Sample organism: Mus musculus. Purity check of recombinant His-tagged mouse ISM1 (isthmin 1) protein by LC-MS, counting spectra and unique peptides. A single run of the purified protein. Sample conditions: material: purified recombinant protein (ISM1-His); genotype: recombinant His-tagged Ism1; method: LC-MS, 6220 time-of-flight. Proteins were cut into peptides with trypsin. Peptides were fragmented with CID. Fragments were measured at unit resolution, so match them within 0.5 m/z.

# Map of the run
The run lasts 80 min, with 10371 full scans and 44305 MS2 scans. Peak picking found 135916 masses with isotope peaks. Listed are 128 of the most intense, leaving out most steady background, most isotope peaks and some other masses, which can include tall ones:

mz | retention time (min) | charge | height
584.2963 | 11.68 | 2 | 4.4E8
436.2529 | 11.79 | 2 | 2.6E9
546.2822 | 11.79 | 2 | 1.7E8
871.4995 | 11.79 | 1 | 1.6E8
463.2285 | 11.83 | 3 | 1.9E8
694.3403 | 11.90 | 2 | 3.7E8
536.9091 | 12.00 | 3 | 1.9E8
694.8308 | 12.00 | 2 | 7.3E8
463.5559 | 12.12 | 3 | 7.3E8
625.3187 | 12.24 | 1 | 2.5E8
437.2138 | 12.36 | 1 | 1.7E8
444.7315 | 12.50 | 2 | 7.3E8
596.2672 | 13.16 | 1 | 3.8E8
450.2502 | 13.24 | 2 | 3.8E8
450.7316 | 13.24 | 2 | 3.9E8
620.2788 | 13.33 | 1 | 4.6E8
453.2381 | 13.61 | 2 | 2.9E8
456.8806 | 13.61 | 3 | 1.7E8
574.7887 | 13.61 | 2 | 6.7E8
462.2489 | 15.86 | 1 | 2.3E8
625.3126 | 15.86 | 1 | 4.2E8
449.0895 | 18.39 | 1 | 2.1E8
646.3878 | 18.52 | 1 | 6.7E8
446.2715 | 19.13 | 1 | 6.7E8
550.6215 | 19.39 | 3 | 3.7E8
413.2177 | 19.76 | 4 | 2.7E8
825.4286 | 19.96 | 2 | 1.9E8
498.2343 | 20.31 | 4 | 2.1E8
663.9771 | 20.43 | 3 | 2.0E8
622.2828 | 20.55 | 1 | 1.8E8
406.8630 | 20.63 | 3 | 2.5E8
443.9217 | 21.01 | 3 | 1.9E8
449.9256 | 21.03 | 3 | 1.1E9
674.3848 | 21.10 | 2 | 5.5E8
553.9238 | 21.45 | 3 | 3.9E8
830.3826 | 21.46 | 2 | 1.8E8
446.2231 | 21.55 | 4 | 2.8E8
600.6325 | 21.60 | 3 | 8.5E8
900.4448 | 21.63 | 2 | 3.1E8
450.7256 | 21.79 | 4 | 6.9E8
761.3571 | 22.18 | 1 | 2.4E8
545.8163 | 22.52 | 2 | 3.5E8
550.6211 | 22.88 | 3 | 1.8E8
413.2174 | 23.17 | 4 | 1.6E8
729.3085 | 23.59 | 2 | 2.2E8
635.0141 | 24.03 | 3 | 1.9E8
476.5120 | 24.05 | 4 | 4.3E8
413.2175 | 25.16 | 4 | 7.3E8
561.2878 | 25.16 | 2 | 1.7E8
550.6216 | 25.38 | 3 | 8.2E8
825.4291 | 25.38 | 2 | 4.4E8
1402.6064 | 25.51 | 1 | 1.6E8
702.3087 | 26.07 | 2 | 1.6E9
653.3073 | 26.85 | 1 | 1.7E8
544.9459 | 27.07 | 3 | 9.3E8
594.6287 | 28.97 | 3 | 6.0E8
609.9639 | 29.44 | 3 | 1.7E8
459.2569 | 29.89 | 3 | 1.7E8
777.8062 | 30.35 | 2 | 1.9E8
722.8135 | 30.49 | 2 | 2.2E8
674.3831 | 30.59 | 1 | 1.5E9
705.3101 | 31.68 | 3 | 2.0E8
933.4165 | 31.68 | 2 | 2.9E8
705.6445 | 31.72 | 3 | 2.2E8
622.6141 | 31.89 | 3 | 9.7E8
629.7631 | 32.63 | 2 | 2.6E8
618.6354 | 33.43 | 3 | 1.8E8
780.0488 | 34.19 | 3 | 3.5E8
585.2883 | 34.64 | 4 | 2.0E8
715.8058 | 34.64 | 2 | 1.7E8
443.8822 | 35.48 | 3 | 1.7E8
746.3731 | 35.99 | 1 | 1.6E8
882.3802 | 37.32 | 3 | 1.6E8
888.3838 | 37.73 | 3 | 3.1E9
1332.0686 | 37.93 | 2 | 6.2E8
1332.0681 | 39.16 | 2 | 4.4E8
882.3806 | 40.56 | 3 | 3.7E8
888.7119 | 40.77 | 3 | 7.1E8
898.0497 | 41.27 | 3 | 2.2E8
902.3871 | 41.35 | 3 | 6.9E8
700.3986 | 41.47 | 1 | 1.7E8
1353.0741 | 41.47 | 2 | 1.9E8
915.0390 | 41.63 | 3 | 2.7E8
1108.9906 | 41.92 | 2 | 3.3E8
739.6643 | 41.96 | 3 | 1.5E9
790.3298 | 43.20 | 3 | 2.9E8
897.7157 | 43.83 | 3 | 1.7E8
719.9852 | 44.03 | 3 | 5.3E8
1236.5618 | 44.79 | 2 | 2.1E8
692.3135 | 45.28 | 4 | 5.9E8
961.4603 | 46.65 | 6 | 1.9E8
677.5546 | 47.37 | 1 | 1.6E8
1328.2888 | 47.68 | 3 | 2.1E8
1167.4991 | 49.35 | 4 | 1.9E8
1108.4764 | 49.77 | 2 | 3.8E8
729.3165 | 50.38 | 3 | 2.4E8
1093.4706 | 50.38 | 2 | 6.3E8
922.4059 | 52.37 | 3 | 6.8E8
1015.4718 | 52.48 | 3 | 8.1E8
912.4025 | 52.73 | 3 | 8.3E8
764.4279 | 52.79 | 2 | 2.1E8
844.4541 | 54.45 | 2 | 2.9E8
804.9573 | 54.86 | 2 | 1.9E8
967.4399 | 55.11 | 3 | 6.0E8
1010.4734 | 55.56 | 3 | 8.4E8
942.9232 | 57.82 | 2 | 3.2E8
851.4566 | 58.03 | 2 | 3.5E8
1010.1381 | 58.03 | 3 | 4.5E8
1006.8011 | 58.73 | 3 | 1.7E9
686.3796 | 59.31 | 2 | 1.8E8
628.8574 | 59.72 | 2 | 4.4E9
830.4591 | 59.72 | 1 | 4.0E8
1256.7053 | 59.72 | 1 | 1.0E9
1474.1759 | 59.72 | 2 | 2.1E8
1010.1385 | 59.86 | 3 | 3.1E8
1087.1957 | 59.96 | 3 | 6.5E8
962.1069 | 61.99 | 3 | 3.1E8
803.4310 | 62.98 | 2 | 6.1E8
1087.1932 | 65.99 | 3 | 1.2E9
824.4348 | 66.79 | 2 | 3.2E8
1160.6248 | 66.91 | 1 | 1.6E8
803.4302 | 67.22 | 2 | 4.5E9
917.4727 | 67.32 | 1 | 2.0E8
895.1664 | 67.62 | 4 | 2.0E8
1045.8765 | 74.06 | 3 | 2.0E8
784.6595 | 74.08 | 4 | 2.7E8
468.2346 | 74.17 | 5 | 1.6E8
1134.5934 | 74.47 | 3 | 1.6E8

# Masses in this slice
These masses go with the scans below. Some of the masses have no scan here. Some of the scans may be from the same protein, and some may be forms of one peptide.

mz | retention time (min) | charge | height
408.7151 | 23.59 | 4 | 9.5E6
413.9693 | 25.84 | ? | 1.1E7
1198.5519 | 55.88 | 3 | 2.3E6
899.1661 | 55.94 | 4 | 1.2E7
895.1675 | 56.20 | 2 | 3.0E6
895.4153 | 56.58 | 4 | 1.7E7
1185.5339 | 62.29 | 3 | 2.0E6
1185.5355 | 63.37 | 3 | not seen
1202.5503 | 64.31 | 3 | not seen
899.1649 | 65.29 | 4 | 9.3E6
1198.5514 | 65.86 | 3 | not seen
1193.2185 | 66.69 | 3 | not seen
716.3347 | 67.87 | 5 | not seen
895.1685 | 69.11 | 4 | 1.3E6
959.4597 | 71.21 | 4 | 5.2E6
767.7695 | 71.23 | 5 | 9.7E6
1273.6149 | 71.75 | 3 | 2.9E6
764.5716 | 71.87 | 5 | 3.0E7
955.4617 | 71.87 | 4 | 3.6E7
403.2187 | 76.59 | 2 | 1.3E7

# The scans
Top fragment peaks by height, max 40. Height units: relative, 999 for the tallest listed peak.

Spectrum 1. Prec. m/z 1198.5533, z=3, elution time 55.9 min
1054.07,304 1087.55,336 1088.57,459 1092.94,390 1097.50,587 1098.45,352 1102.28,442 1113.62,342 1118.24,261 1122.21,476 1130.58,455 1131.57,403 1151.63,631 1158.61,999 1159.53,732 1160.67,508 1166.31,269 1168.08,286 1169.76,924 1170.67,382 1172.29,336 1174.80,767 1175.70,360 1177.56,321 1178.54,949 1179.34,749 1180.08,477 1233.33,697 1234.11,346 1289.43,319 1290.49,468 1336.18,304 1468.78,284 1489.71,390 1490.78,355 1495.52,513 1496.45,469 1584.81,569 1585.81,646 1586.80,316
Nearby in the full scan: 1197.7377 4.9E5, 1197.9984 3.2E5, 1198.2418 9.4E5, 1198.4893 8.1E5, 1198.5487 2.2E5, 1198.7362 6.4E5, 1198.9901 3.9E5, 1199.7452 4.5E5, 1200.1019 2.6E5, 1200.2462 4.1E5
Ranked matches:
  YM[+15.9949]HKVINDLPSC[+71.0371]PC[+71.0371]SYPTEVAYSTADIFDR (prob. 0.60)
From: Isthmin-1 (Ism1, A2ATD1), if the peptide is right
Annotated peaks:
m/z 1087.55: y9+
m/z 1130.58: b9+
m/z 1131.57: b9+ isotope
m/z 1158.61: y10+
m/z 1159.53: y10+ isotope
m/z 1289.43: y22++
m/z 1584.81: y14+
m/z 1585.81: b13+
m/z 1586.80: b13+ isotope

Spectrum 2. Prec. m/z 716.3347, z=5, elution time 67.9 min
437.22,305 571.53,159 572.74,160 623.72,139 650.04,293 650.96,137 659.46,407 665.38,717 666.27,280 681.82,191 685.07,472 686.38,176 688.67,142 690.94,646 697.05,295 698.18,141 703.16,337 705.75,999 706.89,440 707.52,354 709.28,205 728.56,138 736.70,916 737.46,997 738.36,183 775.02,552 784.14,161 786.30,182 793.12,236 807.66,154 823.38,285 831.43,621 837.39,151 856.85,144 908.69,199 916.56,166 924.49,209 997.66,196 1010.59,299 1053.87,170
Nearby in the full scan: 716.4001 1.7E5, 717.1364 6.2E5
Ranked matches:
  YMHKVINDLPSC[+71.0371]PC[+71.0371]SYPTEVAYSTADIFDR (prob. 0.90)
From: Isthmin-1 (Ism1, A2ATD1)
Annotated peaks:
m/z 437.22: y3+
m/z 650.04: b11++
m/z 659.46: b5+
m/z 665.38: y5+
m/z 666.27: y5+ isotope
m/z 793.12: y14++
m/z 831.43: b21+++
m/z 837.39: y7+
m/z 924.49: y8+
m/z 997.66: b16++
m/z 1053.87: y18++

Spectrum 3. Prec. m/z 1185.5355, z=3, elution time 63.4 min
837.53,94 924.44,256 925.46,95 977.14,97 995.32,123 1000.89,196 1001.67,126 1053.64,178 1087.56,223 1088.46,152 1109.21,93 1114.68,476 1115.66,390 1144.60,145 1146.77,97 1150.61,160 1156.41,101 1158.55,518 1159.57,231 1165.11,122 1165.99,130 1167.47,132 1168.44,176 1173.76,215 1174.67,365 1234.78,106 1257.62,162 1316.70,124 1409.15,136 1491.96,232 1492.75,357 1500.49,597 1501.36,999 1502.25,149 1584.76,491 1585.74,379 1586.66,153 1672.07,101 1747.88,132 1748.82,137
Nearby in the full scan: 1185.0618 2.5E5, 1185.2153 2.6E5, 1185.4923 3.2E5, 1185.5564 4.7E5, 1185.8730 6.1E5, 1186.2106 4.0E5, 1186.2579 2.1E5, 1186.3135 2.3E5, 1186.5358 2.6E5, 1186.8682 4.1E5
Ranked matches:
  YMHKVINDLPSC[+47.9847]PC[+71.0371]SYPTEVAYSTADIFDR (prob. 0.35)
From: Isthmin-1 (Ism1, A2ATD1), if the peptide is right
Annotated peaks:
m/z 837.53: y7+
m/z 924.44: y8+
m/z 925.46: y8+ isotope
m/z 977.14: b16-H2O++
m/z 1053.64: y18++
m/z 1087.56: y9+
m/z 1088.46: y9+ isotope
m/z 1114.68: b9+
m/z 1115.66: b9+ isotope
m/z 1158.55: y10+
m/z 1159.57: y10+ isotope
m/z 1234.78: b21++
m/z 1257.62: y11+
m/z 1584.76: y14+
m/z 1585.74: y14+ isotope
m/z 1747.88: y15+
m/z 1748.82: y15+ isotope

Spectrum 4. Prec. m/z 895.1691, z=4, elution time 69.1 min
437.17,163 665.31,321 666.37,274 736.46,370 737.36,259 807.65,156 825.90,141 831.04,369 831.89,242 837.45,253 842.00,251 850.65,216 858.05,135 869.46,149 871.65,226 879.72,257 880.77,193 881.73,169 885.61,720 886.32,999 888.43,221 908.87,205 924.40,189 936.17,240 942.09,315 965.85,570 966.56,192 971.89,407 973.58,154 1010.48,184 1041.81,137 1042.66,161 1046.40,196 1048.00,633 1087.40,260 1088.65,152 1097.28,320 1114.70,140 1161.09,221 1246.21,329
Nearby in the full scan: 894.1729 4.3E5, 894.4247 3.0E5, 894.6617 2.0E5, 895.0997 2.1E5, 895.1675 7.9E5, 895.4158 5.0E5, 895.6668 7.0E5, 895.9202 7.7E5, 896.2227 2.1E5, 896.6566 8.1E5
Same neutral mass as scan 2, in a different charge state. Shared peaks include that scan's b21+++, y3+, y5+, y7+ and y8+.
Ranked matches:
  YMHKVINDLPSC[+71.0371]PC[+71.0371]SYPTEVAYSTADIFDR (prob. 0.90)
From: Isthmin-1 (Ism1, A2ATD1)
Annotated peaks:
m/z 437.17: y3+
m/z 665.31: y5+
m/z 736.46: y6+
m/z 807.65: b20+++
m/z 831.04: b21+++
m/z 837.45: y7+
m/z 869.46: b7-NH3+
m/z 885.61: b22+++
m/z 886.32: b7+
m/z 924.40: y8+
m/z 971.89: b25+++
m/z 973.58: a8+
m/z 1010.48: b26+++
m/z 1046.40: b17++
m/z 1048.00: b27+++
m/z 1087.40: y9+
m/z 1114.70: b9+
m/z 1161.09: b19++
m/z 1246.21: b21++

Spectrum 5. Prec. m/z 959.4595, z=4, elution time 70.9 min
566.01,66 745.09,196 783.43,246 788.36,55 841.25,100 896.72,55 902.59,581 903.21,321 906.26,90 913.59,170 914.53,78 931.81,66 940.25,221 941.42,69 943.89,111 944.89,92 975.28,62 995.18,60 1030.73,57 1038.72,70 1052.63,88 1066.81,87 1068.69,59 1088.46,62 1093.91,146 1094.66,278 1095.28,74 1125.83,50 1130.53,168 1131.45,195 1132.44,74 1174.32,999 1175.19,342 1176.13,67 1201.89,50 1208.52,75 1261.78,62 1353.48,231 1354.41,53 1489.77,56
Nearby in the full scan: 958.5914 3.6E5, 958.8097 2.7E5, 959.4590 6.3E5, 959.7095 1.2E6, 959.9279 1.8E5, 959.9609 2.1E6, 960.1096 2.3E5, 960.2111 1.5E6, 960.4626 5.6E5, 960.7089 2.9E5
Ranked matches:
  YM[+15.9949]HKVINDLPSC[+71.0371]PC[+71.0371]SYPTEVAYSTADIFDRIK (prob. 0.90)
From: Isthmin-1 (Ism1, A2ATD1)
Annotated peaks:
m/z 566.01: b9++
m/z 783.43: y20+++
m/z 788.36: b6+
m/z 841.25: y21+++
m/z 902.59: y23+++ or b7+
m/z 906.26: y7+
m/z 913.59: y16++
m/z 940.25: y24+++
m/z 995.18: y17++
m/z 1038.72: y18++
m/z 1125.83: y19++
m/z 1130.53: b9+
m/z 1174.32: y20++
m/z 1353.48: y23++

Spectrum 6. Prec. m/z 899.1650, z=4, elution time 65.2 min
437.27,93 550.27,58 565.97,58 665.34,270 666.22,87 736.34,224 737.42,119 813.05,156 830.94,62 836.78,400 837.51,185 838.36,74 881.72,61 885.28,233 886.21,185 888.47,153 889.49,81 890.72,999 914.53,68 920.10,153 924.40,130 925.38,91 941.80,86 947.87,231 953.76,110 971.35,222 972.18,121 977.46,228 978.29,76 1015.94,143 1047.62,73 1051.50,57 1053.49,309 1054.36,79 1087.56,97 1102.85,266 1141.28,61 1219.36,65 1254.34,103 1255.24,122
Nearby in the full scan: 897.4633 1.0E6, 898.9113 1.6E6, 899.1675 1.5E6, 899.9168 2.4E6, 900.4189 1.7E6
Compared with scan 4, the neutral mass is about 15.98 Da heavier. The peaks in common include that scan's y3+, y5+, y6+, y7+ and y9+. Moved by the same mass, divided by the ion's charge: that scan's b20+++ to 813.05, b21++ to 1254.34, b21+++ to 836.78, b22+++ to 890.72, b25+++ to 977.46.
Ranked matches:
  YM[+15.9949]HKVINDLPSC[+71.0371]PC[+71.0371]SYPTEVAYSTADIFDR (prob. 0.85)
From: Isthmin-1 (Ism1, A2ATD1)
Annotated peaks:
m/z 437.27: y3+
m/z 550.27: y4+
m/z 565.97: b9++
m/z 665.34: y5+
m/z 666.22: y5+ isotope
m/z 736.34: y6+
m/z 737.42: y6+ isotope
m/z 813.05: b20+++
m/z 836.78: b21+++
m/z 837.51: y7+
m/z 838.36: y7+ isotope
m/z 890.72: b22+++
m/z 920.10: b23+++
m/z 924.40: y8+ or b15++
m/z 953.76: b24+++
m/z 977.46: b25+++
m/z 1053.49: y18++
m/z 1087.56: y9+
m/z 1254.34: b21++

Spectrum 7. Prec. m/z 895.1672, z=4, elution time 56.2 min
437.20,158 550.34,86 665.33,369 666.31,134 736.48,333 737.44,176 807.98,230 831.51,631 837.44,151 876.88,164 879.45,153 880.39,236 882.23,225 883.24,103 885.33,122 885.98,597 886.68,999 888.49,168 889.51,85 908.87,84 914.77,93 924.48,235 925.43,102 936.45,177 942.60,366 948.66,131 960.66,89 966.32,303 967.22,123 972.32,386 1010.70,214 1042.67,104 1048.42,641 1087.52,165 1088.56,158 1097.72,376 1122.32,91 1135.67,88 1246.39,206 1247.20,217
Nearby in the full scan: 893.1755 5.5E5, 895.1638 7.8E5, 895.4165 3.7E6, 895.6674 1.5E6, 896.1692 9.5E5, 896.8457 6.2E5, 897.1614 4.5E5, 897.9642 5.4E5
Same neutral mass as scan 2, at another charge, but 12 min earlier. Recurring here: scan 2's b21+++, y3+, y5+, y7+ and y8+.
Ranked matches:
  YMHKVINDLPSC[+71.0371]PC[+71.0371]SYPTEVAYSTADIFDR (prob. 0.90)
From: Isthmin-1 (Ism1, A2ATD1)
Annotated peaks:
m/z 437.20: y3+
m/z 550.34: y4+
m/z 665.33: y5+
m/z 666.31: y5+ isotope
m/z 736.48: y6+
m/z 737.44: y6+ isotope
m/z 831.51: b21+++
m/z 837.44: y7+
m/z 914.77: b23+++
m/z 924.48: y8+
m/z 925.43: y8+ isotope
m/z 1087.52: y9+
m/z 1246.39: b21++

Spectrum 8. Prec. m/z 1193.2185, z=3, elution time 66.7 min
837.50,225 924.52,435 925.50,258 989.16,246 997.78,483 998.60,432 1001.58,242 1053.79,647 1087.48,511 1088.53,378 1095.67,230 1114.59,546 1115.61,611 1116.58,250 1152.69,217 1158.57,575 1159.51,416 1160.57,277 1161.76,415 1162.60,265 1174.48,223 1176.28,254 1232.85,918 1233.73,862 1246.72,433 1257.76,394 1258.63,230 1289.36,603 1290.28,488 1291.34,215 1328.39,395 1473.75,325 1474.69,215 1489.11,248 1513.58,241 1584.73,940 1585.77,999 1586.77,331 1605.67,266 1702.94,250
Same neutral mass as scan 2, at another charge. Shared peaks include that scan's b16++, y7+, y8+ and y18++.
Ranked matches:
  YMHKVINDLPSC[+71.0371]PC[+71.0371]SYPTEVAYSTADIFDR (prob. 0.90)
From: Isthmin-1 (Ism1, A2ATD1)
Annotated peaks:
m/z 837.50: y7+
m/z 924.52: y8+
m/z 925.50: y8+ isotope
m/z 997.78: b16++
m/z 1001.58: b8+
m/z 1053.79: y18++
m/z 1087.48: y9+
m/z 1088.53: y9+ isotope
m/z 1114.59: b9+
m/z 1158.57: y10+
m/z 1159.51: y10+ isotope
m/z 1232.85: y21++
m/z 1257.76: y11+
m/z 1258.63: y11+ isotope
m/z 1289.36: y22++
m/z 1584.73: y14+
m/z 1585.77: y14+ isotope

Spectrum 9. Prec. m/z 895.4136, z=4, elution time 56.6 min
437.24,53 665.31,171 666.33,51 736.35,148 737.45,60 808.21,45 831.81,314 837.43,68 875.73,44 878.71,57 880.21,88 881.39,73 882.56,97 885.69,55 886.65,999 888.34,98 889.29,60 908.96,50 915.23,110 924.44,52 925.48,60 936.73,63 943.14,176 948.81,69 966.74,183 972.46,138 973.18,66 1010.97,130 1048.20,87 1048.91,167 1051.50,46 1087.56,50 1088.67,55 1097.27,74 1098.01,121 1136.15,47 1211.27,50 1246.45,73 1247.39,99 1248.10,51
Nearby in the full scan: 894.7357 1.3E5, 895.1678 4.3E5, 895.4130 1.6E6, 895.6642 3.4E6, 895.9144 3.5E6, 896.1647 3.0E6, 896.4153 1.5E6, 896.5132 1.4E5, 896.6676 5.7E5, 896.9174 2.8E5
Compared with scan 4, this peptide measures about 0.98 Da heavier. Shared peaks include that scan's b27+++, y3+, y5+, y6+, y7+ and y8+.
Ranked matches:
  YMHKVIN[+0.9840]DLPSC[+71.0371]PC[+71.0371]SYPTEVAYSTADIFDR (prob. 0.70)
From: Isthmin-1 (Ism1, A2ATD1), if the peptide is right
Annotated peaks:
m/z 437.24: y3+
m/z 665.31: y5+
m/z 666.33: y5+ isotope
m/z 736.35: y6+
m/z 831.81: b21+++
m/z 837.43: y7+
m/z 924.44: y8+
m/z 972.46: b25+++
m/z 1048.20: b27+++
m/z 1211.27: b20++

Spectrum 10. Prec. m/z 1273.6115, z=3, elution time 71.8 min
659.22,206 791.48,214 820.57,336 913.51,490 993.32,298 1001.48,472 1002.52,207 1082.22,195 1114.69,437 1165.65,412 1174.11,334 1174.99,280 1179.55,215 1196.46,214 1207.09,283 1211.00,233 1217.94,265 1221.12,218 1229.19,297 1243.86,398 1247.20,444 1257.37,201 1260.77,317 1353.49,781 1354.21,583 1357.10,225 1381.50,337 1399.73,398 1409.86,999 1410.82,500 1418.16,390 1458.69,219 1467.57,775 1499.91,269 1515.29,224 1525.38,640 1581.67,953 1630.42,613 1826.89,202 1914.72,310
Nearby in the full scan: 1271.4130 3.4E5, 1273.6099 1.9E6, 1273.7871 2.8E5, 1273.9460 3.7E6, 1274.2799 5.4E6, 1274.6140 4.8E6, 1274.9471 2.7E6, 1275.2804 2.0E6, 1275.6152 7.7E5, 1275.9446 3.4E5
Against scan 5, the neutral mass is about 16.00 Da lighter. Recurring here: that scan's y16++, y20++ and y23++. Moved by the same mass: that scan's b9+ to 1114.69.
Ranked matches:
  YMHKVINDLPSC[+71.0371]PC[+71.0371]SYPTEVAYSTADIFDRIK (prob. 0.90)
From: Isthmin-1 (Ism1, A2ATD1)
Annotated peaks:
m/z 659.22: b5+
m/z 791.48: y6+
m/z 913.51: y16++
m/z 1001.48: b8+
m/z 1002.52: b8+ isotope
m/z 1114.69: b9+
m/z 1165.65: y10+
m/z 1174.11: y20++
m/z 1211.00: b20++
m/z 1353.49: y23++
m/z 1399.73: y12+
m/z 1409.86: y24++
m/z 1467.57: y25++
m/z 1630.42: y28++

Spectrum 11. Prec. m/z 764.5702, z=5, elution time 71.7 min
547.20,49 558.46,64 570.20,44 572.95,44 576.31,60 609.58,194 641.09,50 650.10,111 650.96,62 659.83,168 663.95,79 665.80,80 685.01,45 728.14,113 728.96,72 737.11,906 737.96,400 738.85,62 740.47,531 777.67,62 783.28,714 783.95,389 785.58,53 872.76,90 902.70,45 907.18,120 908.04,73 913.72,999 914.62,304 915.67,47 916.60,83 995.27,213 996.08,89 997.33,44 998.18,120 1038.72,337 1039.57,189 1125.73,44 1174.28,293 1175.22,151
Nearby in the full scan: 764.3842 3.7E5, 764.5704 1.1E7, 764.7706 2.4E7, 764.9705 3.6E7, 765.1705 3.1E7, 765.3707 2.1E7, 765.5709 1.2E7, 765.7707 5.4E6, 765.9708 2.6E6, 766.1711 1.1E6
Against scan 5, this peptide measures about 15.99 Da lighter. Shared peaks include scan 5's y16++, y17++, y18++, y19++, y20++ and y20+++.
Ranked matches:
  YMHKVINDLPSC[+71.0371]PC[+71.0371]SYPTEVAYSTADIFDRIK (prob. 0.90)
From: Isthmin-1 (Ism1, A2ATD1)
Annotated peaks:
m/z 609.58: y16+++
m/z 650.10: b11++
m/z 737.11: b12++
m/z 783.28: y20+++
m/z 785.58: b13++
m/z 872.76: b14++
m/z 913.72: y16++
m/z 995.27: y17++
m/z 1038.72: y18++
m/z 1125.73: y19++
m/z 1174.28: y20++

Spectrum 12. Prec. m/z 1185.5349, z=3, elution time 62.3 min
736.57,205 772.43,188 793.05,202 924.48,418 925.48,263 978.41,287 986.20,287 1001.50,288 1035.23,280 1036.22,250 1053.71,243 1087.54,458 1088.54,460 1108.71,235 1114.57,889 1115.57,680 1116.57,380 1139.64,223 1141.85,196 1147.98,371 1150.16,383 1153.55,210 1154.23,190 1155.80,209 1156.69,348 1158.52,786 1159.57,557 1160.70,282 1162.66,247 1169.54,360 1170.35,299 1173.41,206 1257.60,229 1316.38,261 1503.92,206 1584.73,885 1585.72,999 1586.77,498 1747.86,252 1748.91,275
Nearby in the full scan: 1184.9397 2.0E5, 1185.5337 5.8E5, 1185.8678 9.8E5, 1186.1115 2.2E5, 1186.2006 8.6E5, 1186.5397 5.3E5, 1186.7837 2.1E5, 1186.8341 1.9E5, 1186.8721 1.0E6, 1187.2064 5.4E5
Ranked matches:
  YMHKVINDLPSC[+47.9847]PC[+71.0371]SYPTEVAYSTADIFDR (prob. 0.35)
From: Isthmin-1 (Ism1, A2ATD1), if the peptide is right
Annotated peaks:
m/z 736.57: y6+
m/z 772.43: b6+
m/z 793.05: y14++
m/z 924.48: y8+
m/z 925.48: y8+ isotope
m/z 986.20: b16++
m/z 1001.50: b8+
m/z 1053.71: y18++
m/z 1087.54: y9+
m/z 1114.57: b9+
m/z 1115.57: b9+ isotope
m/z 1158.52: y10+
m/z 1159.57: y10+ isotope
m/z 1257.60: y11+
m/z 1316.38: b22++
m/z 1584.73: y14+
m/z 1585.72: y14+ isotope
m/z 1747.86: y15+
m/z 1748.91: y15+ isotope

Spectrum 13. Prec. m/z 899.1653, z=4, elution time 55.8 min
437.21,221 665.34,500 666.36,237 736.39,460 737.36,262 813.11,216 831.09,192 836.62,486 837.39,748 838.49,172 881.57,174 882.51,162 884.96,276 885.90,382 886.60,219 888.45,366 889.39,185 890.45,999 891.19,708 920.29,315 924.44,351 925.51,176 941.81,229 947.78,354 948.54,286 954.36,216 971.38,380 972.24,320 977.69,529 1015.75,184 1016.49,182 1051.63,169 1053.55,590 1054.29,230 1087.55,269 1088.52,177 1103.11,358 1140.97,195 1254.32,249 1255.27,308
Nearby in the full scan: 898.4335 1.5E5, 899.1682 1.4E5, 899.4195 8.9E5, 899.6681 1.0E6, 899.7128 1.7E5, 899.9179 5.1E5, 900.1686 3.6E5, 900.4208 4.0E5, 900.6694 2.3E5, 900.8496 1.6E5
The same precursor as scan 6, but 9 min earlier. Shared peaks include scan 6's b21++, b21+++, y3+, y5+, y6+, y7+, y9+ and y18++.
Ranked matches:
  YM[+15.9949]HKVINDLPSC[+71.0371]PC[+71.0371]SYPTEVAYSTADIFDR (prob. 0.85)
From: Isthmin-1 (Ism1, A2ATD1)
Annotated peaks:
m/z 437.21: y3+
m/z 665.34: y5+
m/z 666.36: y5+ isotope
m/z 736.39: y6+
m/z 737.36: y6+ isotope
m/z 813.11: b20+++
m/z 836.62: b21+++
m/z 837.39: y7+
m/z 838.49: y7+ isotope
m/z 924.44: y8+
m/z 925.51: y8+ isotope
m/z 1015.75: b26+++
m/z 1053.55: y18++
m/z 1054.29: b17++
m/z 1087.55: y9+
m/z 1088.52: y9+ isotope
m/z 1140.97: y19++ or b29+++
m/z 1254.32: b21++

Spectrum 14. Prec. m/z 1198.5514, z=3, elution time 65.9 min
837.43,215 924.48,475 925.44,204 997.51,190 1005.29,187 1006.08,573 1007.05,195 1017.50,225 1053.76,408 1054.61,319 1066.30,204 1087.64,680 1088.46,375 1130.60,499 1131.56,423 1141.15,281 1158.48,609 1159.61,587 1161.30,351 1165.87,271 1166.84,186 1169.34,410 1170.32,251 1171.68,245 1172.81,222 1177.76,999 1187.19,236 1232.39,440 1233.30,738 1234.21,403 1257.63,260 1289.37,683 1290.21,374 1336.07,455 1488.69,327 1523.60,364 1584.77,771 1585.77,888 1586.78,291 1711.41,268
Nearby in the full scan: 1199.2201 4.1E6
Same neutral mass as scan 13, at another charge, but 10 min later. Shared peaks include scan 13's y7+, y8+ and y9+.
Ranked matches:
  YM[+15.9949]HKVINDLPSC[+71.0371]PC[+71.0371]SYPTEVAYSTADIFDR (prob. 0.90)
From: Isthmin-1 (Ism1, A2ATD1)
Annotated peaks:
m/z 837.43: y7+
m/z 924.48: y8+
m/z 925.44: y8+ isotope
m/z 1005.29: y17++ or b16++
m/z 1017.50: b8+
m/z 1087.64: y9+
m/z 1088.46: y9+ isotope
m/z 1130.60: b9+
m/z 1131.56: b9+ isotope
m/z 1158.48: y10+
m/z 1169.34: b19++
m/z 1232.39: y21++
m/z 1257.63: y11+
m/z 1289.37: y22++
m/z 1336.07: b22++
m/z 1488.69: b12+
m/z 1584.77: y14+
m/z 1585.77: b13+
m/z 1586.78: b13+ isotope

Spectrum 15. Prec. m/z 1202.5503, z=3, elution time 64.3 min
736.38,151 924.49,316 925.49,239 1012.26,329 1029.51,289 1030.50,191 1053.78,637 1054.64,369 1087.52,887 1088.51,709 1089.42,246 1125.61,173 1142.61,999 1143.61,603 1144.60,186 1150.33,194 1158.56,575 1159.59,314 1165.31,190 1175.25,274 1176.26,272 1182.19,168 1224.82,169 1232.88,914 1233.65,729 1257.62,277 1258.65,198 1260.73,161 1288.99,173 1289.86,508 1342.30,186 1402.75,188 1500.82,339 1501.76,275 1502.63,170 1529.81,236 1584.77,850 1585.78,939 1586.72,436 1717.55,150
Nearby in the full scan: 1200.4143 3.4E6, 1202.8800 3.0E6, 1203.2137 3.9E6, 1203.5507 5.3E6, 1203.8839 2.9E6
Ranked matches:
  [+27.9949]-YMHKVINDLPSC[+71.0371]PC[+71.0371]SYPTEVAYSTADIFDR (prob. 0.25)
From: Isthmin-1 (Ism1, A2ATD1), if the peptide is right
Annotated peaks:
m/z 736.38: y6+
m/z 924.49: y8+
m/z 925.49: y8+ isotope
m/z 1029.51: b8+
m/z 1030.50: b8+ isotope
m/z 1053.78: y18++
m/z 1087.52: y9+
m/z 1088.51: y9+ isotope
m/z 1125.61: b9-NH3+
m/z 1142.61: b9+
m/z 1143.61: b9+ isotope
m/z 1158.56: y10+
m/z 1159.59: y10+ isotope
m/z 1175.25: b19++ or y20-H2O++
m/z 1224.82: b20++
m/z 1232.88: y21++
m/z 1257.62: y11+
m/z 1258.65: y11+ isotope
m/z 1288.99: y22++
m/z 1500.82: b12+ or y26-H2O++
m/z 1584.77: y14+

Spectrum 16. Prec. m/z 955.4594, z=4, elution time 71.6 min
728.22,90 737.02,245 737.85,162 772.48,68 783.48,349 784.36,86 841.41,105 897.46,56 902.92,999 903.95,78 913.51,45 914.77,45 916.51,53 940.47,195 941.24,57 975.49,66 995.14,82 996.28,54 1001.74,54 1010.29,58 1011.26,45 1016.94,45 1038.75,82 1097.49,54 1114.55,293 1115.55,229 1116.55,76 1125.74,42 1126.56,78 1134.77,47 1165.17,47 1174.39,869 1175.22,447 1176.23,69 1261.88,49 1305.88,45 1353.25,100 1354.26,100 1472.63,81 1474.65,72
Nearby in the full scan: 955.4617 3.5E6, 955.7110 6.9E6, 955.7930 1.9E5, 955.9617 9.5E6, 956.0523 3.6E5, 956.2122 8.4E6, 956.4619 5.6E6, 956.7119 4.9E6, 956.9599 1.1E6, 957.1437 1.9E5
Same neutral mass as scan 10, in a different charge state and at about the same time. The peaks in common include that scan's b9+, y16++, y20++ and y23++.
Ranked matches:
  YMHKVINDLPSC[+71.0371]PC[+71.0371]SYPTEVAYSTADIFDRIK (prob. 0.90)
From: Isthmin-1 (Ism1, A2ATD1)
Annotated peaks:
m/z 737.02: b12++
m/z 772.48: b6+
m/z 783.48: y20+++
m/z 841.41: y21+++
m/z 902.92: y23+++
m/z 913.51: y16++
m/z 940.47: y24+++
m/z 995.14: y17++
m/z 1038.75: y18++
m/z 1097.49: b9-NH3+
m/z 1114.55: b9+
m/z 1115.55: b9+ isotope
m/z 1125.74: y19++
m/z 1165.17: y20-H2O++
m/z 1174.39: y20++
m/z 1353.25: y23++
m/z 1472.63: b12+

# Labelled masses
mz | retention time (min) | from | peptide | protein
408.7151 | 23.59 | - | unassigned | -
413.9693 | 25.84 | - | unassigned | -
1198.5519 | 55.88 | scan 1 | YM[+15.9949]HKVINDLPSC[+71.0371]PC[+71.0371]SYPTEVAYSTADIFDR (uncertain) | Ism1, if the peptide is right
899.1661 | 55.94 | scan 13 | YM[+15.9949]HKVINDLPSC[+71.0371]PC[+71.0371]SYPTEVAYSTADIFDR | Ism1
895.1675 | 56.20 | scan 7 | YMHKVINDLPSC[+71.0371]PC[+71.0371]SYPTEVAYSTADIFDR | Ism1
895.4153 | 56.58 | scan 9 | YMHKVIN[+0.9840]DLPSC[+71.0371]PC[+71.0371]SYPTEVAYSTADIFDR (uncertain) | Ism1, if the peptide is right
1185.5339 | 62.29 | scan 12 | YMHKVINDLPSC[+47.9847]PC[+71.0371]SYPTEVAYSTADIFDR (only a guess) | Ism1, if the peptide is right
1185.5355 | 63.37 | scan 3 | YMHKVINDLPSC[+47.9847]PC[+71.0371]SYPTEVAYSTADIFDR (only a guess) | Ism1, if the peptide is right
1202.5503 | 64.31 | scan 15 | [+27.9949]-YMHKVINDLPSC[+71.0371]PC[+71.0371]SYPTEVAYSTADIFDR (only a guess) | Ism1, if the peptide is right
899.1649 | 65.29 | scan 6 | YM[+15.9949]HKVINDLPSC[+71.0371]PC[+71.0371]SYPTEVAYSTADIFDR | Ism1
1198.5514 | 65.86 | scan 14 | YM[+15.9949]HKVINDLPSC[+71.0371]PC[+71.0371]SYPTEVAYSTADIFDR | Ism1
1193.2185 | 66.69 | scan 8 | YMHKVINDLPSC[+71.0371]PC[+71.0371]SYPTEVAYSTADIFDR | Ism1
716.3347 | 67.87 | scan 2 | YMHKVINDLPSC[+71.0371]PC[+71.0371]SYPTEVAYSTADIFDR | Ism1
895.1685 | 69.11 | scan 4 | YMHKVINDLPSC[+71.0371]PC[+71.0371]SYPTEVAYSTADIFDR | Ism1
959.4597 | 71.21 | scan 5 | YM[+15.9949]HKVINDLPSC[+71.0371]PC[+71.0371]SYPTEVAYSTADIFDRIK | Ism1
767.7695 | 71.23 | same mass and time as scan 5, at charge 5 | YM[+15.9949]HKVINDLPSC[+71.0371]PC[+71.0371]SYPTEVAYSTADIFDRIK | Ism1
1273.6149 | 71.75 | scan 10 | YMHKVINDLPSC[+71.0371]PC[+71.0371]SYPTEVAYSTADIFDRIK | Ism1
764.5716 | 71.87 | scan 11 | YMHKVINDLPSC[+71.0371]PC[+71.0371]SYPTEVAYSTADIFDRIK | Ism1
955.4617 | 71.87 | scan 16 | YMHKVINDLPSC[+71.0371]PC[+71.0371]SYPTEVAYSTADIFDRIK | Ism1
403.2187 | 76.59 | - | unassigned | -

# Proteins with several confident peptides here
- Scans 2, 4, 5, 6, 7, 8, 10, 11, 13, 14 and 16: 2 peptides of Isthmin-1 (Ism1, A2ATD1). These scans cover residues 301-332 of its 454 residues. Scans 1, 3, 9, 12 and 15 may belong here too.